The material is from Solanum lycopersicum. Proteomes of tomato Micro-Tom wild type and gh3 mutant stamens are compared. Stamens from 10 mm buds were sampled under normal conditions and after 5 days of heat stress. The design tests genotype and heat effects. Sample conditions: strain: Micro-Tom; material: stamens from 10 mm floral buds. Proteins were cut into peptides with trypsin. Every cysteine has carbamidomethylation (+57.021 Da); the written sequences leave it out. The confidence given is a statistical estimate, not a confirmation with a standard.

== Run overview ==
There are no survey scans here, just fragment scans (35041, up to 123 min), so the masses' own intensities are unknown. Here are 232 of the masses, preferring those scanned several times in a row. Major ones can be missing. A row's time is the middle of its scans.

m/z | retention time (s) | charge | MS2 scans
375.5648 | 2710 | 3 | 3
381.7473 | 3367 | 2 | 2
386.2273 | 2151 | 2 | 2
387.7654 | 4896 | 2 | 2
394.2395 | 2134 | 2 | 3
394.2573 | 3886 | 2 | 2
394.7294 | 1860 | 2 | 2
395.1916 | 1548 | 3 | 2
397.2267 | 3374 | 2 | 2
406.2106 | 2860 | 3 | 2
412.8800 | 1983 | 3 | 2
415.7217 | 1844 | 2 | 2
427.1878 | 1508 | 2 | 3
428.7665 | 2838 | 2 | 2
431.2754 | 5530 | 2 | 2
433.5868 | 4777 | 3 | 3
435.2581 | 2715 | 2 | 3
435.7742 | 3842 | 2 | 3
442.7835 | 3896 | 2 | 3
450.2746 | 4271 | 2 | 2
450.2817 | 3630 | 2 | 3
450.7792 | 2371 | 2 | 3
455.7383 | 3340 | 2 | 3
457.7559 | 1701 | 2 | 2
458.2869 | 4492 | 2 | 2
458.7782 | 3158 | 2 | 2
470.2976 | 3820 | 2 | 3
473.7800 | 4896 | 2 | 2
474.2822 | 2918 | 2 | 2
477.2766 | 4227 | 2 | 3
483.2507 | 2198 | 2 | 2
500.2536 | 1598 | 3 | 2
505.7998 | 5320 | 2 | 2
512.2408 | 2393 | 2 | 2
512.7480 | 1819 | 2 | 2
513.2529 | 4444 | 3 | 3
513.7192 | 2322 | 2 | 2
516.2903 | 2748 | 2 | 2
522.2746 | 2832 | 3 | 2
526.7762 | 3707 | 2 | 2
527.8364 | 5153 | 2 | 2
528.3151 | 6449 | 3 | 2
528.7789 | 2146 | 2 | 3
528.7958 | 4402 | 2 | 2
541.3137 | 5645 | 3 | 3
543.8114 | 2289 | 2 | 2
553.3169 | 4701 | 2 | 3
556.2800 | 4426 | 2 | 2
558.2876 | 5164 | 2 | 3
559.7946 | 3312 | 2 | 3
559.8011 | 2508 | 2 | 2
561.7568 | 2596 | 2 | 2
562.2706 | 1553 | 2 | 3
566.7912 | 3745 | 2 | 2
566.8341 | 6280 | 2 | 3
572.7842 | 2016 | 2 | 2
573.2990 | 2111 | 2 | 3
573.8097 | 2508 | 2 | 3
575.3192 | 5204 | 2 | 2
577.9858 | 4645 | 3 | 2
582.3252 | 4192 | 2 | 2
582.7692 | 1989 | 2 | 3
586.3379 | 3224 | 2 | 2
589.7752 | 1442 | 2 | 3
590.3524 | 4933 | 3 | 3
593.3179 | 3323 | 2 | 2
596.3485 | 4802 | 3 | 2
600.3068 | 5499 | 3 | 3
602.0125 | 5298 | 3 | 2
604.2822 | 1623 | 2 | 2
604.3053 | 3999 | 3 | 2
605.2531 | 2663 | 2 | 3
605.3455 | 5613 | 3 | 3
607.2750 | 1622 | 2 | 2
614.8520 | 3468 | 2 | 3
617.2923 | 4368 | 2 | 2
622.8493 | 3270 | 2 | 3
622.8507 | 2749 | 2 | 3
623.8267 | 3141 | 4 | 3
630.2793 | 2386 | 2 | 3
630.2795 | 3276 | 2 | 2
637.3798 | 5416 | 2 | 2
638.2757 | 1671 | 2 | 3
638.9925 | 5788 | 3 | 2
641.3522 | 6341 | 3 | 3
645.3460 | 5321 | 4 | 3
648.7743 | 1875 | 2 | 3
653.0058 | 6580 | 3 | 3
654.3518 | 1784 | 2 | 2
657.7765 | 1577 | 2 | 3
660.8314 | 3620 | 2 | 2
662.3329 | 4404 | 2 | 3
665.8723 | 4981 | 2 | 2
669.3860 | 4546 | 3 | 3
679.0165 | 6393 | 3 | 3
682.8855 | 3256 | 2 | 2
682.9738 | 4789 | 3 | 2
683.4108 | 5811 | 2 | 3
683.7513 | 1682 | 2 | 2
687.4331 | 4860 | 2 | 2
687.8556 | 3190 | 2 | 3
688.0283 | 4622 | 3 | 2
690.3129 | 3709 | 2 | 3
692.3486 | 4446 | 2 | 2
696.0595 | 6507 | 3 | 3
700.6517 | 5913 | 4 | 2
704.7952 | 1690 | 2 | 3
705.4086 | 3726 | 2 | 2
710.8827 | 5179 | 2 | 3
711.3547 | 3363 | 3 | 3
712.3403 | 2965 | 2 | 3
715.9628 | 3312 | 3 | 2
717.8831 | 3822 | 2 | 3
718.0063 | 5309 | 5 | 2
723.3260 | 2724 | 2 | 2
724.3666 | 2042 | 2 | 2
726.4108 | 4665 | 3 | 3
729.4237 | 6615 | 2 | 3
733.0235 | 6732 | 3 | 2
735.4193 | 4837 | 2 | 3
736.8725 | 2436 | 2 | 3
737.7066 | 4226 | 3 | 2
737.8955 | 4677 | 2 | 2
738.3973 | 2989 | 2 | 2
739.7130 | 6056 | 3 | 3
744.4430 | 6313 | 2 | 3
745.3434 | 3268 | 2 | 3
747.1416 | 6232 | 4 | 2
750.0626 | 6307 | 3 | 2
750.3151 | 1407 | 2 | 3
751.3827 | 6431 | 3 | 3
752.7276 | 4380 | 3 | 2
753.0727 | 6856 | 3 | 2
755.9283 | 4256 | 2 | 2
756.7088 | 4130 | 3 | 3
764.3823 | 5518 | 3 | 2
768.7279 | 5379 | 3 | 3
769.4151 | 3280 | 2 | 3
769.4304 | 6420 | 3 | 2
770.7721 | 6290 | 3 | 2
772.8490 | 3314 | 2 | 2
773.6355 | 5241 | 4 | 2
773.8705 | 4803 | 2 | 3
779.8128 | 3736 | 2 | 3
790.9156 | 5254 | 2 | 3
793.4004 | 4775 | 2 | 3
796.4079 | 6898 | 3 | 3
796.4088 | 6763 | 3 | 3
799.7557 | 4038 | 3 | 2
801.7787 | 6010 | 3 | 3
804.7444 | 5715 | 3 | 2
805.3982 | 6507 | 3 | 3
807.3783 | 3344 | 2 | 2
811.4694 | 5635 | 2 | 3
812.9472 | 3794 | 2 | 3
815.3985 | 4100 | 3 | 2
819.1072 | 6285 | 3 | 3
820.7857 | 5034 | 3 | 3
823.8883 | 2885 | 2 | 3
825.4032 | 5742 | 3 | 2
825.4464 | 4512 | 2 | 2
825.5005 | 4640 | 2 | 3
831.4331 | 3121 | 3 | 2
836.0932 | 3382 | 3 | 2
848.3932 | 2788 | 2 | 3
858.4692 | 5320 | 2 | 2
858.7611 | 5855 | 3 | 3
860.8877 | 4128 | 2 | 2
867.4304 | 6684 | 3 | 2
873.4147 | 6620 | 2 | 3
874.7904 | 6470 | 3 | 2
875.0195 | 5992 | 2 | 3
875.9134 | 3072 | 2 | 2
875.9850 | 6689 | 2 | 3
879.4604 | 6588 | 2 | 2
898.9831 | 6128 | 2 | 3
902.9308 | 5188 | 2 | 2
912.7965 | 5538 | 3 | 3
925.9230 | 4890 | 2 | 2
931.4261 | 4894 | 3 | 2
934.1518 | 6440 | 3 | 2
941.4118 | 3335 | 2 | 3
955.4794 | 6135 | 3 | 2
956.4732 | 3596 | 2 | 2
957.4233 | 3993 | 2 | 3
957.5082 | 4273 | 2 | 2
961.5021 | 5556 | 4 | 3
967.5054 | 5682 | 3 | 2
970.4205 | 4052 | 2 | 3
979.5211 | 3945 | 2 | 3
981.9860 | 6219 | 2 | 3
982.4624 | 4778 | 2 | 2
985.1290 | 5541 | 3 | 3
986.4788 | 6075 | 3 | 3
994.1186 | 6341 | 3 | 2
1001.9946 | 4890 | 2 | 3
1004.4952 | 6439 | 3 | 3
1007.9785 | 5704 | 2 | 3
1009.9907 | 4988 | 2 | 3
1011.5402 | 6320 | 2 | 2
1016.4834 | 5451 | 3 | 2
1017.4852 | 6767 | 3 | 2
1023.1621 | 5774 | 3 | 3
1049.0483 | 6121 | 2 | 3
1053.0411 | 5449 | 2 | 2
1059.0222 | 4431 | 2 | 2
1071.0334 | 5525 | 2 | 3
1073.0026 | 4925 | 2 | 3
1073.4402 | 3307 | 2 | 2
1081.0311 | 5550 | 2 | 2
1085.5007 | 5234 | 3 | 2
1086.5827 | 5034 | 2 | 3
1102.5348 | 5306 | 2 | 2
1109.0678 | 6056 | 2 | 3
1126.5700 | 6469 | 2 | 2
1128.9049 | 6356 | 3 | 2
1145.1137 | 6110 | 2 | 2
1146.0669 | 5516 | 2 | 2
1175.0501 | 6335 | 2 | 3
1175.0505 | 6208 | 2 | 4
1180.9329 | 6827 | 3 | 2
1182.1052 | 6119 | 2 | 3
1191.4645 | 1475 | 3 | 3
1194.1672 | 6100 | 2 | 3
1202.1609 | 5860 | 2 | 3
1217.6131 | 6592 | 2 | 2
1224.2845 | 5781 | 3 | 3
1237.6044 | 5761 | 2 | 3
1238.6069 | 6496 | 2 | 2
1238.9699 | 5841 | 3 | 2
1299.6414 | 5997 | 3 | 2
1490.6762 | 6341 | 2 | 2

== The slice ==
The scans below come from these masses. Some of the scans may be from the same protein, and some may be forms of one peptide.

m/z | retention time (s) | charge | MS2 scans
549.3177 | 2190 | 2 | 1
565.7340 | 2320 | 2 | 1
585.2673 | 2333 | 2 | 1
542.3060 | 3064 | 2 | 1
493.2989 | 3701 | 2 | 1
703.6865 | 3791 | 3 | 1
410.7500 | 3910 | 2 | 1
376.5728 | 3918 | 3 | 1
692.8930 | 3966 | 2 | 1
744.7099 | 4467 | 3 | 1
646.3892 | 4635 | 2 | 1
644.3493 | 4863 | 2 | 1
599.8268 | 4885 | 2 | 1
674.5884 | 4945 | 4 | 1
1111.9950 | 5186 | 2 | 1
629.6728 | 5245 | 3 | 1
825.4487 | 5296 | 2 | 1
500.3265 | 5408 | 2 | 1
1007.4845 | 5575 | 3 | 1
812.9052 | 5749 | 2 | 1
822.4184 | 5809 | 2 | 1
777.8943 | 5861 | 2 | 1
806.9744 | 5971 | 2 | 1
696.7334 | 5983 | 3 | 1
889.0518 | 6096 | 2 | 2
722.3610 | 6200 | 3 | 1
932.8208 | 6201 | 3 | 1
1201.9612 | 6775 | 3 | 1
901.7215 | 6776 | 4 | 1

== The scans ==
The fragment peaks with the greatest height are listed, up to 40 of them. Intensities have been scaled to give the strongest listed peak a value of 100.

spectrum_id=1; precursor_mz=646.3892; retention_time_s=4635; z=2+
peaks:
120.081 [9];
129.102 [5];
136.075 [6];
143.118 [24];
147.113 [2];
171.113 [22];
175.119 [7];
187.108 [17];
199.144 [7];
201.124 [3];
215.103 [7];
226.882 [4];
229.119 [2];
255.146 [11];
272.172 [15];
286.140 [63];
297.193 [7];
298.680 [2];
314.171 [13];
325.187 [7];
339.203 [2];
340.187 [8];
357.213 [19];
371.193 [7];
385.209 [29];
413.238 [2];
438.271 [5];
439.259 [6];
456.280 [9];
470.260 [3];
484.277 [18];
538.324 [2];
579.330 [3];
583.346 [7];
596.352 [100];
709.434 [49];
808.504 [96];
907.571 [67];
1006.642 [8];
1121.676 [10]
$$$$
Shortlist: {"GIDVVVIPAGVPR": "99%"}
Protein: malate dehydrogenase (LOC101248141, A0A3Q7J3Q3)
Marked peaks:
* 596.352 = y6
* 808.504 = y8
* 907.571 = y9
* 286.140 = b3
* 709.434 = y7
* 385.209 = b4
* 143.118 = a2
* 171.113 = b2
* 357.213 = a4
* 484.277 = b5
* 187.108 = internal DV-CO
* 272.172 = y2
* 314.171 = internal DVV
* 255.146 = y2-NH3
* 1121.676 = y11
* 456.280 = a5
* 1006.642 = y10
* 199.144 = internal VV
* 215.103 = internal DV
* 175.119 = y1
* 325.187 = internal PAGV
* 583.346 = b6
* 579.330 = y6-NH3
* 201.124 = internal ID-CO
* 298.680 = y6^2
* 413.238 = internal DVVV
* 339.203 = internal IPAG
* 229.119 = internal ID

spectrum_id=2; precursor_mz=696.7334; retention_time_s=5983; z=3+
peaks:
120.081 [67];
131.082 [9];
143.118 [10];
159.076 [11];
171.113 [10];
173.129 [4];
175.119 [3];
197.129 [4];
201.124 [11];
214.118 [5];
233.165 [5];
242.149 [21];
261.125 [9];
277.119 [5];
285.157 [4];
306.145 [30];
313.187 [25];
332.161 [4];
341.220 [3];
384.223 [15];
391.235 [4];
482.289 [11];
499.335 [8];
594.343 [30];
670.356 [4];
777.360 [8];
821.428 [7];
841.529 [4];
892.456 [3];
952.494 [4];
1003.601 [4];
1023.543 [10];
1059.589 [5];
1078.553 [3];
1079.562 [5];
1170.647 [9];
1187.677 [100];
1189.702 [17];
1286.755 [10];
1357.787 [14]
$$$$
Shortlist: {"SAFLAAAVAVPSYLLDRPVK": "90%"}
Protein: FAD-binding PCMH-type domain-containing protein (LOC101252744, A0A3Q7IYN3)
Marked peaks:
* 1187.677 = y10
* 120.081 = immonium F
* 306.145 = b3
* 594.343 = y10^2
* 313.187 = internal AAAV
* 242.149 = internal AAV
* 1357.787 = y12
* 159.076 = b2
* 1286.755 = y11
* 143.118 = internal AV-CO
* 171.113 = internal AV
* 1170.647 = y10-NH3
* 131.082 = a2
* 499.335 = y4
* 214.118 = internal AAA
* 197.129 = internal VP
* 1003.601 = y8
* 341.220 = internal AVAV

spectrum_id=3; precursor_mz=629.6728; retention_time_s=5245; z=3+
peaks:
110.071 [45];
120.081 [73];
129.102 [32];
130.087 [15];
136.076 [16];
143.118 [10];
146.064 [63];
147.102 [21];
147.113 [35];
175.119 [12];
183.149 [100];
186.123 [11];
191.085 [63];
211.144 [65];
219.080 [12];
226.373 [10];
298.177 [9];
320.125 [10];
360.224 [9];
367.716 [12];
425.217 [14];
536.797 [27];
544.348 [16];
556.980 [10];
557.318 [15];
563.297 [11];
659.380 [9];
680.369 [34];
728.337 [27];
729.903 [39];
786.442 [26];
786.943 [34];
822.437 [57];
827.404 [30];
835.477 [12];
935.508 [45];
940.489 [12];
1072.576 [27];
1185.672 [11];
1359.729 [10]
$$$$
Shortlist: {"MSPLVSSLHLYDIANVK": "99%"}
Protein: malate dehydrogenase (LOC101248141, A0A3Q7J3Q3)
Marked peaks:
* 183.149 = internal PL-CO
* 211.144 = internal PL
* 191.085 = a2
* 822.437 = y7
* 110.071 = immonium H
* 935.508 = y8
* 729.903 = y13^2
* 147.113 = y1
* 680.369 = y12^2
* 786.943 = y14^2 iso1
* 129.102 = y1-H2O
* 1072.576 = y9
* 536.797 = y9^2
* 786.442 = y14^2
* 544.348 = y5
* 136.076 = immonium Y
* 130.087 = y1-NH3
* 557.318 = y15^3 iso1
* 425.217 = internal SSLH
* 219.080 = b2
* 1185.672 = y10
* 1359.729 = y12
* 556.980 = y15^3
* 298.177 = internal SPL
* 360.224 = y3
* 659.380 = y6

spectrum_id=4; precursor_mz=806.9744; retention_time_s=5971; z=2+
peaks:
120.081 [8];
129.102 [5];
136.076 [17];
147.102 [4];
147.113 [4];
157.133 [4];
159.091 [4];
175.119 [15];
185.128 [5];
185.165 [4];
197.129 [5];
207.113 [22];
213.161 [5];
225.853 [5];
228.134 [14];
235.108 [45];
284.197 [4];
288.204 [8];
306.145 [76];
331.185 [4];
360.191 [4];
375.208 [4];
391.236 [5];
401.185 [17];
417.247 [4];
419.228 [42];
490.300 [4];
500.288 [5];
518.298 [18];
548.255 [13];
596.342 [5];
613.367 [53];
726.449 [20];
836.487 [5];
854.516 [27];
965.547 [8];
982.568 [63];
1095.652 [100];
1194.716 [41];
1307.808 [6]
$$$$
Shortlist: {"SFALVIQQLPVELR": "99%"}
Protein: Squalene synthase (SS, D0VFU8)
Marked peaks:
* 1095.652 = y9
* 306.145 = b3
* 982.568 = y8
* 613.367 = y5
* 235.108 = b2
* 419.228 = b4
* 1194.716 = y10
* 854.516 = y7
* 207.113 = a2
* 726.449 = y6
* 518.298 = b5
* 175.119 = y1
* 965.547 = y8-NH3
* 120.081 = immonium F
* 288.204 = y2
* 1307.808 = y11
* 185.128 = internal AL
* 391.236 = a4
* 596.342 = y5-NH3
* 213.161 = internal LV
* 500.288 = b5-H2O
* 197.129 = internal PV
* 185.165 = internal LV-CO
* 417.247 = y3
* 284.197 = internal ALV
* 490.300 = a5
* 157.133 = internal AL-CO

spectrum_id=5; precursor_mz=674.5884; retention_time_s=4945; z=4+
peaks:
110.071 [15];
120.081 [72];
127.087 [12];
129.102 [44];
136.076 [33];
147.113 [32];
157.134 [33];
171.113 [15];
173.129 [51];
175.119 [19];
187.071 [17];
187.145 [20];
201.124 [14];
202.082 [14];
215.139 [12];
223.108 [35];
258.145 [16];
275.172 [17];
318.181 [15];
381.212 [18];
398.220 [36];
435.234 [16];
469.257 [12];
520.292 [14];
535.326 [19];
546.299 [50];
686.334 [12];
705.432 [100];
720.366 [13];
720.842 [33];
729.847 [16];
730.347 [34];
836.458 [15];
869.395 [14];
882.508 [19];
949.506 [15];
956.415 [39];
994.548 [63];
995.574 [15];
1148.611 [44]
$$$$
Shortlist: {"LFHASGKEDLASDSLSNSMGLFLQK": "90%"}
Protein: Squalene synthase (SS, D0VFU8)
Marked peaks:
* 705.432 = y6
* 120.081 = immonium F
* 129.102 = y1-H2O
* 398.220 = b3
* 720.842 = b14-H2O^2
* 147.113 = y1
* 535.326 = y4
* 275.172 = y2
* 258.145 = y2-NH3
* 729.847 = b14^2
* 110.071 = immonium H
* 318.181 = internal GLF
* 720.366 = y13^2
* 686.334 = b13^2
* 469.257 = b4

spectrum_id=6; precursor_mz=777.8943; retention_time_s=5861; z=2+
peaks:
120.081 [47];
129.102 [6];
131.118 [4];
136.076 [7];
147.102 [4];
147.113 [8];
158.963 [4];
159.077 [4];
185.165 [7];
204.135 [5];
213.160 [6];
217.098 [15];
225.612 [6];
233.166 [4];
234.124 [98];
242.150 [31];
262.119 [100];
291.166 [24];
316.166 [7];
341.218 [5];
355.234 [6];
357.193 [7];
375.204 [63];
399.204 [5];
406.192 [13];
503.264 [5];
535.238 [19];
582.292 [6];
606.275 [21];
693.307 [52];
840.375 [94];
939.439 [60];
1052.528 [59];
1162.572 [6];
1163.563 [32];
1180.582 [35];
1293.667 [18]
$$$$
Shortlist: {"NFIQLVFSAEDSGK": "99%"}
Protein: Strictosidine synthase conserved region domain-containing protein (A0A3Q7J1J0)
Marked peaks:
* 262.119 = b2
* 234.124 = a2
* 840.375 = y8
* 375.204 = b3
* 939.439 = y9
* 1052.528 = y10
* 693.307 = y7
* 120.081 = immonium F
* 1180.582 = y11
* 1163.563 = y11-NH3
* 242.150 = internal IQ
* 291.166 = y3
* 606.275 = y6
* 535.238 = y5
* 1293.667 = y12
* 406.192 = y4
* 147.113 = y1
* 185.165 = internal LV-CO
* 357.193 = b3-H2O
* 1162.572 = y11-H2O
* 355.234 = internal IQL
* 213.160 = internal LV
* 582.292 = y11-NH3^2
* 129.102 = y1-H2O
* 204.135 = y2
* 341.218 = internal QLV
* 503.264 = b4
* 159.077 = internal SA

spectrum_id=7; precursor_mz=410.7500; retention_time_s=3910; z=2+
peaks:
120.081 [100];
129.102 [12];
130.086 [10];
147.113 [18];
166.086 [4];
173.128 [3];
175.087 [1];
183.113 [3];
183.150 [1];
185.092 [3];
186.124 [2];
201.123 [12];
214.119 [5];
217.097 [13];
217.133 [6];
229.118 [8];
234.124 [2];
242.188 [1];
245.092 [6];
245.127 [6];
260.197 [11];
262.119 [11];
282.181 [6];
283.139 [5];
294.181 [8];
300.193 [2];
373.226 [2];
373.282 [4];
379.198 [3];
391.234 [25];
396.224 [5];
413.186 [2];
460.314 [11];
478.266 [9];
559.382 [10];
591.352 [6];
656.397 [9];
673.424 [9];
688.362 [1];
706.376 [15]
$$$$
Shortlist: {"FNVSLLK": "99%"}
Protein: FAD-binding PCMH-type domain-containing protein (LOC101252744, A0A3Q7IYN3)
Marked peaks:
* 120.081 = immonium F
* 147.113 = y1
* 129.102 = y1-H2O
* 201.123 = internal SL
* 262.119 = b2
* 260.197 = y2
* 460.314 = y4
* 130.086 = y1-NH3
* 559.382 = y5
* 673.424 = y6
* 656.397 = y6-NH3
* 282.181 = internal VSL-H2O
* 245.092 = b2-NH3
* 214.119 = internal NV
* 373.282 = y3
* 183.113 = internal SL-H2O
* 173.128 = internal SL-CO
* 234.124 = a2
* 186.124 = internal NV-CO
* 300.193 = internal VSL
* 242.188 = y2-H2O
Probably mixed in: IDLSPFK (2+), giving b2 229.118, y2 294.181, y3 391.234, y4 478.266, y5 591.352, y6 706.376

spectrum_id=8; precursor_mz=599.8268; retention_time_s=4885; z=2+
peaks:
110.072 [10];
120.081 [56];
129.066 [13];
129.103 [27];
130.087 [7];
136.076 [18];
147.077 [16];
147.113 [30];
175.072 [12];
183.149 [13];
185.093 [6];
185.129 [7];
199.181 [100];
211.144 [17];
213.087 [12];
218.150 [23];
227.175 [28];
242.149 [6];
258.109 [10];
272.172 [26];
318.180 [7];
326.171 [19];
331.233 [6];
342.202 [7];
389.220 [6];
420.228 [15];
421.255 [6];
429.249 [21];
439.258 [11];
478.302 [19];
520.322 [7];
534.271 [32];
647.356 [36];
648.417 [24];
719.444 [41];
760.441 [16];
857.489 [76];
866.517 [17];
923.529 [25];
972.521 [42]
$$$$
Shortlist: {"SSTGFAGIFLAK": "99%"}
Protein: FAD-binding PCMH-type domain-containing protein (LOC101252744, A0A3Q7IYN3)
Marked peaks:
* 120.081 = immonium F
* 719.444 = y7
* 147.113 = y1
* 129.103 = y1-H2O
* 923.529 = y9
* 648.417 = y6
* 218.150 = y2
* 478.302 = y4
* 866.517 = y8
* 147.077 = a2
* 175.072 = b2
* 258.109 = b3-H2O
* 130.087 = y1-NH3
* 318.180 = internal GIF
* 389.220 = internal FAGI
* 331.233 = y3
* 242.149 = internal AGI
Probably mixed in: LIDPLLNCLK (2+), giving b2 227.175, b3 342.202, y3 420.228, b4 439.258, y4 534.271, y5 647.356, y6 760.441, y7 857.489, y8 972.521

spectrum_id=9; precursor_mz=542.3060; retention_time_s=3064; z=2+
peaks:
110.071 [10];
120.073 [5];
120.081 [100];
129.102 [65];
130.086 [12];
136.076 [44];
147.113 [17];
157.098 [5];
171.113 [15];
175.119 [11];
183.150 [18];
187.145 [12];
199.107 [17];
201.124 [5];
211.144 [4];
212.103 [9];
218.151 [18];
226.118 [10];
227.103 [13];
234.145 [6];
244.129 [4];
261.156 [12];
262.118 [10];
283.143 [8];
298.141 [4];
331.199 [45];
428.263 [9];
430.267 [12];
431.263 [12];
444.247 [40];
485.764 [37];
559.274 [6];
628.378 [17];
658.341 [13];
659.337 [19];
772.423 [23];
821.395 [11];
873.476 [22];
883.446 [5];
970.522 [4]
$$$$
Shortlist: {"IPTLNDVPSK": "99%"}
Protein: FAD-binding PCMH-type domain-containing protein (LOC101252744, A0A3Q7IYN3)
Marked peaks:
* 129.102 = y1-H2O
* 331.199 = y3
* 485.764 = y9^2
* 772.423 = y7
* 873.476 = y8
* 659.337 = y6
* 183.150 = a2
* 147.113 = y1
* 130.086 = y1-NH3
* 430.267 = y4
* 234.145 = y2
* 970.522 = y9
* 211.144 = b2
Probably mixed in: GGFYVDPEAK (2+), giving y2 218.151, b3 262.118, y4 444.247, y5 559.274, y6 658.341

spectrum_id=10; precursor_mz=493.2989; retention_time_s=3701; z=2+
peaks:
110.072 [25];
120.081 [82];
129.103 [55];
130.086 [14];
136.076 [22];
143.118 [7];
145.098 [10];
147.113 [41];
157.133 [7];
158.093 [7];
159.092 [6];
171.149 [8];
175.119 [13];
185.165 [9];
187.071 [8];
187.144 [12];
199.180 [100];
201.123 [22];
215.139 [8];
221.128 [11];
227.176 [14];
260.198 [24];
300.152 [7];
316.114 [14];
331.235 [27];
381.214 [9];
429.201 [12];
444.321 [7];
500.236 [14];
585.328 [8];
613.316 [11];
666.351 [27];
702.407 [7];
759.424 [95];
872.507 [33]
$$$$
Shortlist: {"ILGEEIALK": "99%"}
Protein: FAD-binding PCMH-type domain-containing protein (LOC101252744, A0A3Q7IYN3)
Marked peaks:
* 199.180 = a2
* 759.424 = y7
* 129.103 = y1-H2O
* 147.113 = y1
* 872.507 = y8
* 331.235 = y3
* 260.198 = y2
* 227.176 = b2
* 316.114 = internal GEE
* 130.086 = y1-NH3
* 429.201 = internal LGEE
* 187.071 = internal GE
* 444.321 = y4
* 702.407 = y6

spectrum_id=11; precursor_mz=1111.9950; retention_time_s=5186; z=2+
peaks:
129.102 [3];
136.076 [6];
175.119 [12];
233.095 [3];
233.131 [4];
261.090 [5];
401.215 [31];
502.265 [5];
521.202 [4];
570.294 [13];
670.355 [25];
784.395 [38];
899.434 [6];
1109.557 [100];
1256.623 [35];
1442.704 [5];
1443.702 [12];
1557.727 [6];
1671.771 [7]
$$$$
Shortlist: {"MEAGYNDWFPLDNPATPER": "99%"}
Protein: FAD-binding PCMH-type domain-containing protein (LOC101252744, A0A3Q7IYN3)
Marked peaks:
* 1109.557 = y10
* 784.395 = y7
* 1256.623 = y11
* 401.215 = y3
* 670.355 = y6
* 175.119 = y1
* 1671.771 = y14
* 899.434 = y8
* 136.076 = immonium Y
* 1557.727 = y13
* 261.090 = b2
* 1442.704 = y12
* 502.265 = y4
* 233.095 = a2

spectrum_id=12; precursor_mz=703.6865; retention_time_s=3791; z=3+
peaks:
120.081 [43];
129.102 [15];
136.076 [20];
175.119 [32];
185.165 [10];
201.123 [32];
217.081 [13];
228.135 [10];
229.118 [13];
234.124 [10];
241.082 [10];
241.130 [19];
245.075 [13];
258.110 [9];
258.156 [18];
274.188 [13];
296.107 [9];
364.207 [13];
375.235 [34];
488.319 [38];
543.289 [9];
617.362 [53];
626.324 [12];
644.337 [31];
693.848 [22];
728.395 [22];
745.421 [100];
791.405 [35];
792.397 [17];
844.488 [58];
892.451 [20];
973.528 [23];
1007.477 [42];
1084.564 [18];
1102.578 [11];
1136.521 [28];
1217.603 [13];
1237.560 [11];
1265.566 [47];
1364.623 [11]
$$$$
Shortlist: {"TRPSTTFTDEEVQELTVR": "99%"}
Protein: malate dehydrogenase (LOC101248141, A0A3Q7J3Q3)
Marked peaks:
* 745.421 = y6
* 844.488 = y7
* 617.362 = y5
* 1265.566 = b11
* 120.081 = immonium F
* 1007.477 = b9
* 488.319 = y4
* 791.405 = b7
* 375.235 = y3
* 201.123 = internal TV
* 175.119 = y1
* 644.337 = b6
* 1136.521 = b10
* 973.528 = y8
* 728.395 = y6-NH3
* 892.451 = b8
* 241.130 = b2-NH3
* 258.156 = b2
* 1084.564 = y9-H2O
* 245.075 = internal DE
* 364.207 = y6-H2O^2
* 217.081 = internal TD
* 229.118 = internal EV
* 1217.603 = y10
* 274.188 = y2
* 626.324 = b6-H2O
* 1364.623 = b12
* 1102.578 = y9
* 228.135 = internal VQ
* 258.110 = internal QE
* 543.289 = b5

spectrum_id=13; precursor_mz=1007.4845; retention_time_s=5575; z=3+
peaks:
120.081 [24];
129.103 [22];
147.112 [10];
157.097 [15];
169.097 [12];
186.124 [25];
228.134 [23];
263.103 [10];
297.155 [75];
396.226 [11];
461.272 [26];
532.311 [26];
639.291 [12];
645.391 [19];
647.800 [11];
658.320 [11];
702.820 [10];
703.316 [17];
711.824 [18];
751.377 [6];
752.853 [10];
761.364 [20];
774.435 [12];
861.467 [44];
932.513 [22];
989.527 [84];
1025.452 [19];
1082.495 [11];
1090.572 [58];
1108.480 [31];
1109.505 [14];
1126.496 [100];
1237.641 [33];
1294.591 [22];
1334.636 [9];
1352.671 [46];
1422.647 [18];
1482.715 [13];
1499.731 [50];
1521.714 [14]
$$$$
Shortlist: {"GVAADLSHCNTPAQVFDFTGASELANSLK": "99%"}
Protein: malate dehydrogenase (LOC101248141, A0A3Q7J3Q3)
Marked peaks:
* 1126.496 = b11
* 989.527 = y10
* 297.155 = internal PAQ
* 1090.572 = y11
* 1499.731 = y14
* 1352.671 = y13
* 861.467 = y8
* 1237.641 = y12
* 1108.480 = b11-H2O
* 532.311 = y5
* 461.272 = y4
* 120.081 = immonium F
* 228.134 = b3
* 932.513 = y9
* 129.103 = a2
* 1294.591 = b13
* 761.364 = b15^2
* 1025.452 = b10
* 645.391 = y6
* 1422.647 = b14
* 711.824 = b14^2
* 703.316 = b14-NH3^2
* 157.097 = b2
* 1521.714 = b15
* 1482.715 = y14-NH3
* 639.291 = b13-NH3^2
* 169.097 = internal PA
* 774.435 = y7
* 658.320 = internal PAQVFD
* 647.800 = b13^2
* 396.226 = internal PAQV
* 263.103 = internal FD
* 752.853 = b15-NH3^2
* 702.820 = b14-H2O^2
* 147.112 = y1
* 751.377 = b8

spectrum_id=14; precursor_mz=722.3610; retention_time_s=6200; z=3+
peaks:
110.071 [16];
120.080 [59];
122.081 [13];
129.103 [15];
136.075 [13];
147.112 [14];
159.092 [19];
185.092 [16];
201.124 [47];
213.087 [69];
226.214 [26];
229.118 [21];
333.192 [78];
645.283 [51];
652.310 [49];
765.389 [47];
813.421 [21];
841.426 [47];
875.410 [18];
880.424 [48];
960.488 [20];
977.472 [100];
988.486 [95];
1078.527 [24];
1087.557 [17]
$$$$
Shortlist: {"IDLSAHGFFVTPDIGFDWK": "99%"}
Protein: FAD-binding PCMH-type domain-containing protein (LOC101252744, A0A3Q7IYN3)
Marked peaks:
* 977.472 = y8
* 988.486 = b9
* 333.192 = y2
* 213.087 = internal PD
* 120.080 = immonium F
* 652.310 = y5
* 880.424 = y7
* 841.426 = b8
* 201.124 = a2
* 765.389 = y6
* 1078.527 = y9
* 813.421 = a8
* 229.118 = b2
* 960.488 = a9
* 159.092 = immonium W
* 1087.557 = b10
* 185.092 = internal PD-CO
* 110.071 = immonium H
* 129.103 = y1-H2O
* 147.112 = y1

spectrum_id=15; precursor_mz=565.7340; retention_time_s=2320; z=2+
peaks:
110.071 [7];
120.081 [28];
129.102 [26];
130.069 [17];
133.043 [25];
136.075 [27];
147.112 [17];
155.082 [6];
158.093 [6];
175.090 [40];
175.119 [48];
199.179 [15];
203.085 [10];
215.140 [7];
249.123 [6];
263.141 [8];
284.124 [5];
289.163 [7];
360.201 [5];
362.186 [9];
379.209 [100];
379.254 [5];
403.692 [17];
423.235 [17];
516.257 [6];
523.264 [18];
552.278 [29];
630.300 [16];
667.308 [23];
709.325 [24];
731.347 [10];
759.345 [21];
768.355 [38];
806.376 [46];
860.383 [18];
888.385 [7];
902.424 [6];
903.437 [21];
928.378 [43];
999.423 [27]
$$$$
Shortlist: {"MACTDEFTR": "99%"}
Protein: FAD-binding PCMH-type domain-containing protein (LOC101252744, A0A3Q7IYN3)
Marked peaks:
* 175.119 = y1
* 928.378 = y7
* 175.090 = a2
* 768.355 = y6
* 552.278 = y4
* 120.081 = immonium F
* 999.423 = y8
* 133.043 = immonium C(cam)
* 667.308 = y5
* 423.235 = y3
* 203.085 = b2
* 158.093 = y1-NH3

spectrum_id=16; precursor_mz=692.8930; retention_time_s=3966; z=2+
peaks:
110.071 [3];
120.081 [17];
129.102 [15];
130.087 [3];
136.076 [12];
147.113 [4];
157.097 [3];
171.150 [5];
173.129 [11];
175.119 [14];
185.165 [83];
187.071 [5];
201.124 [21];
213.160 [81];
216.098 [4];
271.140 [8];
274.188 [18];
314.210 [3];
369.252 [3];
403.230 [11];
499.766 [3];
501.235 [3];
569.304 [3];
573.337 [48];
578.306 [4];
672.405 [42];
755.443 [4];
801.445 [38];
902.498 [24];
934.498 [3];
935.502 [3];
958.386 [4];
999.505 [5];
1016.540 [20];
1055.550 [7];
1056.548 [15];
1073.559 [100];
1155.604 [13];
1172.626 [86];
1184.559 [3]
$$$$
Shortlist: {"LVVGNTEVGIEVR": "99%"}
Protein: FAD-binding PCMH-type domain-containing protein (LOC101252744, A0A3Q7IYN3)
Marked peaks:
* 1073.559 = y10
* 1172.626 = y11
* 185.165 = a2
* 213.160 = b2
* 573.337 = y5
* 672.405 = y6
* 801.445 = y7
* 902.498 = y8
* 1016.540 = y9
* 274.188 = y2
* 129.102 = internal VG-CO
* 175.119 = y1
* 1155.604 = y11-NH3
* 403.230 = y3
* 271.140 = internal VGN
* 1055.550 = y10-H2O
* 999.505 = y9-NH3
* 216.098 = internal NT
* 578.306 = y11-NH3^2
* 499.766 = y9-H2O^2
* 369.252 = b4
* 157.097 = internal VG

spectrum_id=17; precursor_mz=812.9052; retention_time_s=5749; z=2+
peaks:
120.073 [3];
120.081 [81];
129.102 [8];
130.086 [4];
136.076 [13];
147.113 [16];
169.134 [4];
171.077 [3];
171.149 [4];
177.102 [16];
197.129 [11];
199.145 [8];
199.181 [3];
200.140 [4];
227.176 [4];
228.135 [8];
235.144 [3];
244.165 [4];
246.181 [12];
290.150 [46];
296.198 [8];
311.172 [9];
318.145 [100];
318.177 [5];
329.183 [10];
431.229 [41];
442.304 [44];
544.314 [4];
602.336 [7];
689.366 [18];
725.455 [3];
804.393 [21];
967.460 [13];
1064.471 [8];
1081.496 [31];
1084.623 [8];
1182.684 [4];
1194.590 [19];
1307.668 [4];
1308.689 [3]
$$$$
Shortlist: {"[Acetyl]-AGFLLNYDSCPVVK": "99%"}
Protein: Coatomer subunit zeta (copz1, Q9MAZ7)
Marked peaks:
* 318.145 = b3
* 120.081 = immonium F
* 290.150 = a3
* 442.304 = y4
* 431.229 = b4
* 1081.496 = y9
* 804.393 = y7
* 1194.590 = y10
* 689.366 = y6
* 147.113 = y1
* 967.460 = y8
* 136.076 = immonium Y
* 246.181 = y2
* 197.129 = internal PV
* 228.135 = internal LN
* 1064.471 = y9-NH3
* 296.198 = internal PVV
* 129.102 = y1-H2O
* 199.145 = internal VV
* 602.336 = y5
* 130.086 = y1-NH3
* 169.134 = internal PV-CO
* 1307.668 = y11
* 200.140 = internal LN-CO
* 171.149 = internal VV-CO
* 227.176 = internal LL
* 544.314 = b5
* 171.077 = b2
* 199.181 = internal LL-CO

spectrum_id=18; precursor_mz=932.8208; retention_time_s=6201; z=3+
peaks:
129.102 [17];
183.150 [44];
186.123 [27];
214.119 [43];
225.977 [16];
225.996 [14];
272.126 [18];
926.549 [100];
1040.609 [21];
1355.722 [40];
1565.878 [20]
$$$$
Shortlist: {"NVASVGGNICTASPISDLNPLWIAAGAK": "60%"}
Protein: FAD-binding PCMH-type domain-containing protein (LOC101252744, A0A3Q7IYN3), if the peptide is right
Marked peaks:
* 926.549 = y9
* 214.119 = b2
* 1355.722 = y13
* 186.123 = a2
* 1040.609 = y10
* 1565.878 = y15
* 129.102 = y1-H2O

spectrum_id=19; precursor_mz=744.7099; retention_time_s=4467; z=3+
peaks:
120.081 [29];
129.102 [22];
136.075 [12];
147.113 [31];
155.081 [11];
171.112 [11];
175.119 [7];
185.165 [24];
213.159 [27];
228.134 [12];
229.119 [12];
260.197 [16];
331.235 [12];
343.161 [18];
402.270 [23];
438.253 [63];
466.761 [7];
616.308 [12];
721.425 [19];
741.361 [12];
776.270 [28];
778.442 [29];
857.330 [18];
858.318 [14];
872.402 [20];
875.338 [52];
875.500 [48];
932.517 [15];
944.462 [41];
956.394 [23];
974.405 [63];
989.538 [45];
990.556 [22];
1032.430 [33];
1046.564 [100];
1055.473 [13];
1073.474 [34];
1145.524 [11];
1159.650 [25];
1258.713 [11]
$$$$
Shortlist: not identified

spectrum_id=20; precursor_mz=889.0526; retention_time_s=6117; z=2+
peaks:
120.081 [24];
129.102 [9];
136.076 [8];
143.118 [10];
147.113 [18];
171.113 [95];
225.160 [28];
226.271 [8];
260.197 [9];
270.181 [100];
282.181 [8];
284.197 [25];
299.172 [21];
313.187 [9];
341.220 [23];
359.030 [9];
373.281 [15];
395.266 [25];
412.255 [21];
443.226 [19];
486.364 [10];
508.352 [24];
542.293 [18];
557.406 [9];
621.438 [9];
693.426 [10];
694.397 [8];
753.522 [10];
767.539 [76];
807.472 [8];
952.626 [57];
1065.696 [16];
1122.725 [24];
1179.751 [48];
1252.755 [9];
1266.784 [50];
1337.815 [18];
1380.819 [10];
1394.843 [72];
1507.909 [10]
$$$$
Shortlist: {"VAVLGASGGIGQPLALLIK": "99%"}
Protein: malate dehydrogenase (LOC101248141, A0A3Q7J3Q3)
Marked peaks:
* 270.181 = b3
* 171.113 = b2
* 767.539 = y7
* 1394.843 = y15
* 952.626 = y9
* 1266.784 = y13
* 1179.751 = y12
* 284.197 = internal AVL
* 395.266 = internal PLAL
* 508.352 = internal PLALL
* 1122.725 = y11
* 341.220 = internal AVLG
* 299.172 = internal IGQ
* 1337.815 = y14
* 147.113 = y1
* 1065.696 = y10
* 373.281 = y3
* 143.118 = a2
* 486.364 = y4
* 1507.909 = y16
* 557.406 = y5
* 260.197 = y2
* 621.438 = internal PLALLI
* 129.102 = y1-H2O
* 694.397 = b9-H2O
* 807.472 = b10-H2O
* 282.181 = internal PLA

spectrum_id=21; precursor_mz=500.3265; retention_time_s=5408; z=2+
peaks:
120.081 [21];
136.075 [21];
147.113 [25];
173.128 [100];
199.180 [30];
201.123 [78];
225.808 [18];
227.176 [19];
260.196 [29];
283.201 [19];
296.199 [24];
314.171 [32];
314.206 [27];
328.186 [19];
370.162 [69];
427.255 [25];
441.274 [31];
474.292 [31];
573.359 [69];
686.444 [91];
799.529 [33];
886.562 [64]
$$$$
Shortlist: {"LSLLVDVLK": "99%"}
Protein: FAD-binding PCMH-type domain-containing protein (LOC101252744, A0A3Q7IYN3)
Marked peaks:
* 173.128 = a2
* 686.444 = y6
* 201.123 = b2
* 573.359 = y5
* 886.562 = y8
* 799.529 = y7
* 314.171 = internal VDV
* 474.292 = y4
* 199.180 = internal LL-CO
* 260.196 = y2
* 314.206 = b3
* 147.113 = y1
* 427.255 = internal LVDV
* 296.199 = b3-H2O
* 328.186 = internal LVD
* 227.176 = internal LL

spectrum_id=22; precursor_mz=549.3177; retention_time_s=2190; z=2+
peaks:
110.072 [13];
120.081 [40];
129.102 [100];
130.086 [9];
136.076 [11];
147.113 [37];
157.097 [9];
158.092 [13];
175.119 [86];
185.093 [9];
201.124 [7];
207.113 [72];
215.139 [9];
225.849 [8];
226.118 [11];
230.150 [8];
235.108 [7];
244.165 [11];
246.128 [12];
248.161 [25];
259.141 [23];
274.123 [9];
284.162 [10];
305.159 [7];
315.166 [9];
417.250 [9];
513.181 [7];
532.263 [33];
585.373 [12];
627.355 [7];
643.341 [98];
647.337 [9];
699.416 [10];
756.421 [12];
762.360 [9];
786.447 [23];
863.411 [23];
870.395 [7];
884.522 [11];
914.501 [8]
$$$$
Shortlist: {"VNKIPEEIR": "85%"}
Protein: FAD-binding PCMH-type domain-containing protein (LOC101252744, A0A3Q7IYN3)
Marked peaks:
* 643.341 = y5
* 175.119 = y1
* 158.092 = y1-NH3
* 756.421 = y6
* 884.522 = y7
* 417.250 = y3

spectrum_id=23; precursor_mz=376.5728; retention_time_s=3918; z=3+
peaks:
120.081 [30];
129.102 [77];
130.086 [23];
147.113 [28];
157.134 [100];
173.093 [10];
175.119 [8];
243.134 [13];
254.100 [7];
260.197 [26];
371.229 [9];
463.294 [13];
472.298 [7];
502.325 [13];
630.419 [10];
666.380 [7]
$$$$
Shortlist: {"ALEALKIELK": "95%"}
Protein: malate dehydrogenase (LOC101248141, A0A3Q7J3Q3)
Marked peaks:
* 157.134 = a2
* 129.102 = y1-H2O
* 147.113 = y1
* 260.197 = y2
* 130.086 = y1-NH3
* 502.325 = y4
* 243.134 = internal LE
* 463.294 = y8-H2O^2
* 630.419 = y5
* 371.229 = y3-H2O
* 472.298 = y8^2

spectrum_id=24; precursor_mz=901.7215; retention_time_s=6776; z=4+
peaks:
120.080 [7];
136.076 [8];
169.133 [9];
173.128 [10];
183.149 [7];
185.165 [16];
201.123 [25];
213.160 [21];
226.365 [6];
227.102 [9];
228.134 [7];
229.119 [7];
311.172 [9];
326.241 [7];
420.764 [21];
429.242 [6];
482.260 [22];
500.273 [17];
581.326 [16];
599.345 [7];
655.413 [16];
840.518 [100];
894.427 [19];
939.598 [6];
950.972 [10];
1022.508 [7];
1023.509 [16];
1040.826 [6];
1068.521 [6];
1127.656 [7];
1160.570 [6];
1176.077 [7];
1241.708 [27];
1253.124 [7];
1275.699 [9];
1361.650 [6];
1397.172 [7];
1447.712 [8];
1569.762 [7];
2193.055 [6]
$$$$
Shortlist: {"SLVEAVADNCPDAFIHIISNPVNSTVPIAAEVLK": "60%"}
Protein: malate dehydrogenase (LOC101248141, A0A3Q7J3Q3), if the peptide is right
Marked peaks:
* 840.518 = y8
* 1241.708 = y12
* 201.123 = b2
* 482.260 = b5-H2O
* 213.160 = internal LV
* 420.764 = y8^2
* 500.273 = b5
* 185.165 = internal LV-CO
* 581.326 = b6-H2O
* 173.128 = a2
* 311.172 = internal NPV
* 120.080 = immonium F
* 599.345 = b6
* 1127.656 = y11
* 229.119 = internal VE
* 429.242 = b4
* 939.598 = y9

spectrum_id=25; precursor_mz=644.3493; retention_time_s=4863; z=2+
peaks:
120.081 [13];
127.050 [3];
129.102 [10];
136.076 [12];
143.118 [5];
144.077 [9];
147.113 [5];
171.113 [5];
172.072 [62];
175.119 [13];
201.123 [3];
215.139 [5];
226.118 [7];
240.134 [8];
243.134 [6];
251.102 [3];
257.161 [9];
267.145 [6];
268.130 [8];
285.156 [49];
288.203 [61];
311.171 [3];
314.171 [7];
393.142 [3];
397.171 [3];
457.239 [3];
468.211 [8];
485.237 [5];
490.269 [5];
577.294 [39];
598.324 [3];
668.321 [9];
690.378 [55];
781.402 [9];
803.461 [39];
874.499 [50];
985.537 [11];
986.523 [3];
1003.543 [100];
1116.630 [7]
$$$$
Shortlist: {"NGIEALISSDLR": "99%"}
Protein: malate dehydrogenase (LOC101248141, A0A3Q7J3Q3)
Marked peaks:
* 1003.543 = y9
* 172.072 = b2
* 288.203 = y2
* 690.378 = y6
* 874.499 = y8
* 285.156 = b3
* 803.461 = y7
* 577.294 = y5
* 175.119 = y1
* 985.537 = y9-H2O
* 144.077 = a2
* 781.402 = b8-NH3
* 257.161 = a3
* 468.211 = b5-NH3
* 268.130 = b3-NH3
* 314.171 = internal IEA
* 1116.630 = y10
* 267.145 = b3-H2O
* 243.134 = internal IE
* 143.118 = internal GI-CO
* 171.113 = internal GI
* 215.139 = internal IE-CO
* 485.237 = b5
* 397.171 = b4-NH3
* 598.324 = b6
* 457.239 = a5
* 201.123 = internal IS
* 986.523 = y9-NH3

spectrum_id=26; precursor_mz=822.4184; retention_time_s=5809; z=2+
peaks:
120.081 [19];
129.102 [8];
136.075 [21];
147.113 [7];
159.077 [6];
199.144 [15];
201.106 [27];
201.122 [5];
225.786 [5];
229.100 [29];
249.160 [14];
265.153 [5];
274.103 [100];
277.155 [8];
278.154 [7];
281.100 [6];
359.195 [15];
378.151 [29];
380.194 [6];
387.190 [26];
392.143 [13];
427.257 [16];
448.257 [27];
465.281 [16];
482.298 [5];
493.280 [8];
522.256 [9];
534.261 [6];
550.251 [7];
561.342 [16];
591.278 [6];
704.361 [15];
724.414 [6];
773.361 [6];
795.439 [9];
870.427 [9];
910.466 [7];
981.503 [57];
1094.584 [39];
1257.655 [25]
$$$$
Shortlist: {"TGDLYIADAYLGLMK": "99%"}
Protein: Strictosidine synthase conserved region domain-containing protein (A0A3Q7J1J0)
Marked peaks:
* 274.103 = b3
* 981.503 = y9
* 1094.584 = y10
* 448.257 = y4
* 387.190 = b4
* 1257.655 = y11
* 136.075 = immonium Y
* 561.342 = y5
* 359.195 = a4
* 249.160 = internal LY-CO
* 522.256 = a5
* 795.439 = y7
* 277.155 = internal LY
* 129.102 = y1-H2O
* 550.251 = b5
* 910.466 = y8
* 278.154 = y2
* 147.113 = y1
* 724.414 = y6
* 159.077 = b2

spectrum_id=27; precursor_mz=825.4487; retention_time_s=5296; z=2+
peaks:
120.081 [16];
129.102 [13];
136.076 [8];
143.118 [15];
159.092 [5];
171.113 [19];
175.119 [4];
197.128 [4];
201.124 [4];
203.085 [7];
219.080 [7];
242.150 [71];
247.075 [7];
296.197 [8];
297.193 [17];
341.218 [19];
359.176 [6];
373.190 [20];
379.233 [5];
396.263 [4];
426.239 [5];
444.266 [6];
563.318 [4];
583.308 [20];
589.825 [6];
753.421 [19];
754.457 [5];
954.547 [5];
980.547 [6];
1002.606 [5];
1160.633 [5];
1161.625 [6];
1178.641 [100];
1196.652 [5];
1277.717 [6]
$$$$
Shortlist: {"GIAMVPTNLGISFTTK": "90%"}
Protein: FAD-binding PCMH-type domain-containing protein (LOC101252744, A0A3Q7IYN3)
Marked peaks:
* 1178.641 = y11
* 242.150 = b3
* 583.308 = y5
* 373.190 = b4
* 753.421 = y7
* 171.113 = b2
* 120.081 = immonium F
* 143.118 = a2
* 129.102 = y1-H2O
* 203.085 = internal AM
* 1277.717 = y12
* 589.825 = y11^2
* 980.547 = y9
* 1161.625 = y11-NH3
* 1160.633 = y11-H2O
* 197.128 = internal VP
* 201.124 = internal IS

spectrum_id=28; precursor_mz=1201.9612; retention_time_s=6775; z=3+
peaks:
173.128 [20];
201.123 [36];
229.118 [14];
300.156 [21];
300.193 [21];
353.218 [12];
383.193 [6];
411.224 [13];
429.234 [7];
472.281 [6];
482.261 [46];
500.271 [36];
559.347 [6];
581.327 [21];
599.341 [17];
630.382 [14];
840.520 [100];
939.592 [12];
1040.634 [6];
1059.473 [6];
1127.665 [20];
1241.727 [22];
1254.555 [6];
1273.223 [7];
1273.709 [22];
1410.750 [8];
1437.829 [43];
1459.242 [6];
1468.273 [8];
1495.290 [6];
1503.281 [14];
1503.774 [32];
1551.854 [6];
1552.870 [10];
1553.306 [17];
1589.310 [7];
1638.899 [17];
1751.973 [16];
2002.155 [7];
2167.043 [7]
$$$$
Shortlist: {"SLVEAVADNCPDAFIHIISNPVNSTVPIAAEVLK": "99%"}
Protein: malate dehydrogenase (LOC101248141, A0A3Q7J3Q3)
Marked peaks:
* 840.520 = y8
* 482.261 = b5-H2O
* 1437.829 = y14
* 201.123 = b2
* 500.271 = b5
* 1503.774 = y28^2 iso1
* 1241.727 = y12
* 300.156 = internal VEA
* 300.193 = b3
* 581.327 = b6-H2O
* 1127.665 = y11
* 173.128 = a2
* 1638.899 = y16
* 599.341 = b6
* 1751.973 = y17
* 630.382 = y6
* 229.118 = internal VE
* 1503.281 = y28^2
* 411.224 = b4-H2O
* 353.218 = internal PIAA
* 939.592 = y9
* 1552.870 = y15 iso1
* 1273.223 = y24^2
* 429.234 = b4
* 2002.155 = y19
* 2167.043 = b20
* 1059.473 = b10
* 559.347 = y5
* 1459.242 = y27-NH3^2
* 1040.634 = y10
* 1551.854 = y15

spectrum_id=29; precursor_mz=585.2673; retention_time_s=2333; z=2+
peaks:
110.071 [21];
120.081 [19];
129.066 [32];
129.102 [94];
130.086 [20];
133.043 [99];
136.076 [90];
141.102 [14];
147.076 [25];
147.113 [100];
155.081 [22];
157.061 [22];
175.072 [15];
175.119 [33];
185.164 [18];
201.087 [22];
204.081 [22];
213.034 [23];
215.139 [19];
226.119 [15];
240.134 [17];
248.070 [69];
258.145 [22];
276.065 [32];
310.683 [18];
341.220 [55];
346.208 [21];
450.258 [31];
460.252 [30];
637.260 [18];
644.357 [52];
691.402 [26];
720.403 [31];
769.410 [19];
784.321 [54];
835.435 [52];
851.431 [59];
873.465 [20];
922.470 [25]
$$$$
Shortlist: {"SSCDFINAQK": "95%"}
Protein: FAD-binding PCMH-type domain-containing protein (LOC101252744, A0A3Q7IYN3)
Marked peaks:
* 147.113 = y1
* 133.043 = immonium C(cam)
* 129.102 = y1-H2O
* 835.435 = y7
* 720.403 = y6
* 460.252 = y4
* 147.076 = a2
* 157.061 = b2-H2O
* 258.145 = y2-NH3
* 346.208 = y3
* 130.086 = y1-NH3
* 120.081 = immonium F
* 175.072 = b2

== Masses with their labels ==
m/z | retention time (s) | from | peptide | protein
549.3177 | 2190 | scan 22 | VNKIPEEIR | FAD-binding PCMH-type domain-containing protein (A0A3Q7IYN3)
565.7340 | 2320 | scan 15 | MACTDEFTR | FAD-binding PCMH-type domain-containing protein (A0A3Q7IYN3)
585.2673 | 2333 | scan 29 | SSCDFINAQK | FAD-binding PCMH-type domain-containing protein (A0A3Q7IYN3)
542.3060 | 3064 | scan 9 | IPTLNDVPSK | FAD-binding PCMH-type domain-containing protein (A0A3Q7IYN3)
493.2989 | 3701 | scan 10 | ILGEEIALK | FAD-binding PCMH-type domain-containing protein (A0A3Q7IYN3)
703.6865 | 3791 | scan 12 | TRPSTTFTDEEVQELTVR | malate dehydrogenase (A0A3Q7J3Q3)
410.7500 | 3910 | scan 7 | FNVSLLK | FAD-binding PCMH-type domain-containing protein (A0A3Q7IYN3)
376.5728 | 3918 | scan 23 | ALEALKIELK | malate dehydrogenase (A0A3Q7J3Q3)
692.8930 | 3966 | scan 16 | LVVGNTEVGIEVR | FAD-binding PCMH-type domain-containing protein (A0A3Q7IYN3)
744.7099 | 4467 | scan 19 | no label | -
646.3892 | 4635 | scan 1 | GIDVVVIPAGVPR | malate dehydrogenase (A0A3Q7J3Q3)
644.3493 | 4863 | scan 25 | NGIEALISSDLR | malate dehydrogenase (A0A3Q7J3Q3)
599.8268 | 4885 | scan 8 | SSTGFAGIFLAK | FAD-binding PCMH-type domain-containing protein (A0A3Q7IYN3)
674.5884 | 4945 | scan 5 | LFHASGKEDLASDSLSNSMGLFLQK | SS
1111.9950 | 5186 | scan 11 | MEAGYNDWFPLDNPATPER | FAD-binding PCMH-type domain-containing protein (A0A3Q7IYN3)
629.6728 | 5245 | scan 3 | MSPLVSSLHLYDIANVK | malate dehydrogenase (A0A3Q7J3Q3)
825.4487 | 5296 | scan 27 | GIAMVPTNLGISFTTK | FAD-binding PCMH-type domain-containing protein (A0A3Q7IYN3)
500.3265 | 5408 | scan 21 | LSLLVDVLK | FAD-binding PCMH-type domain-containing protein (A0A3Q7IYN3)
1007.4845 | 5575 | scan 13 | GVAADLSHCNTPAQVFDFTGASELANSLK | malate dehydrogenase (A0A3Q7J3Q3)
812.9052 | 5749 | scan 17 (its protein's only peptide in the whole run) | [Acetyl]-AGFLLNYDSCPVVK | copz1 (rests on one peptide)
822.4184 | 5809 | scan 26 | TGDLYIADAYLGLMK | Strictosidine synthase conserved region domain-containing protein (A0A3Q7J1J0)
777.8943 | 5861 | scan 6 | NFIQLVFSAEDSGK | Strictosidine synthase conserved region domain-containing protein (A0A3Q7J1J0)
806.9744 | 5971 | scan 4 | SFALVIQQLPVELR | SS
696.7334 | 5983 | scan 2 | SAFLAAAVAVPSYLLDRPVK | FAD-binding PCMH-type domain-containing protein (A0A3Q7IYN3)
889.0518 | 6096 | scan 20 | VAVLGASGGIGQPLALLIK | malate dehydrogenase (A0A3Q7J3Q3)
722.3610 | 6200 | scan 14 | IDLSAHGFFVTPDIGFDWK | FAD-binding PCMH-type domain-containing protein (A0A3Q7IYN3)
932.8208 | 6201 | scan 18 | NVASVGGNICTASPISDLNPLWIAAGAK (uncertain) | FAD-binding PCMH-type domain-containing protein (A0A3Q7IYN3), if the peptide is right
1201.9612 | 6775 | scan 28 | SLVEAVADNCPDAFIHIISNPVNSTVPIAAEVLK | malate dehydrogenase (A0A3Q7J3Q3)
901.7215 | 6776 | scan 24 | SLVEAVADNCPDAFIHIISNPVNSTVPIAAEVLK (uncertain) | malate dehydrogenase (A0A3Q7J3Q3), if the peptide is right

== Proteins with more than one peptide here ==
- Scans 1, 3, 12, 13, 20, 23, 25 and 28: 8 peptides of malate dehydrogenase (LOC101248141, A0A3Q7J3Q3). These scans cover residues 96-173, 192-225, 281-298, 366-377 and 386-395 of its 412 residues. Scan 24 may belong here too.
- Scans 2, 7, 8, 9, 10, 11, 14, 15, 16, 21, 22, 27 and 29: 13 peptides of FAD-binding PCMH-type domain-containing protein (LOC101252744, A0A3Q7IYN3). These scans cover residues 223-235, 271-279, 457-465, 590-601, 772-791, 901-909, 940-949, 964-979, 1092-1110, 1203-1219, 1257-1275 and 1278-1286 of its 1299 residues. Scan 18 may belong here too.
- Scans 4 and 5: 2 peptides of Squalene synthase (SS, D0VFU8). These scans cover residues 50-63 and 183-207 of its 411 residues.
- Scans 6 and 26: 2 peptides of Strictosidine synthase conserved region domain-containing protein (A0A3Q7J1J0). These scans cover residues 161-175 and 222-235 of its 410 residues.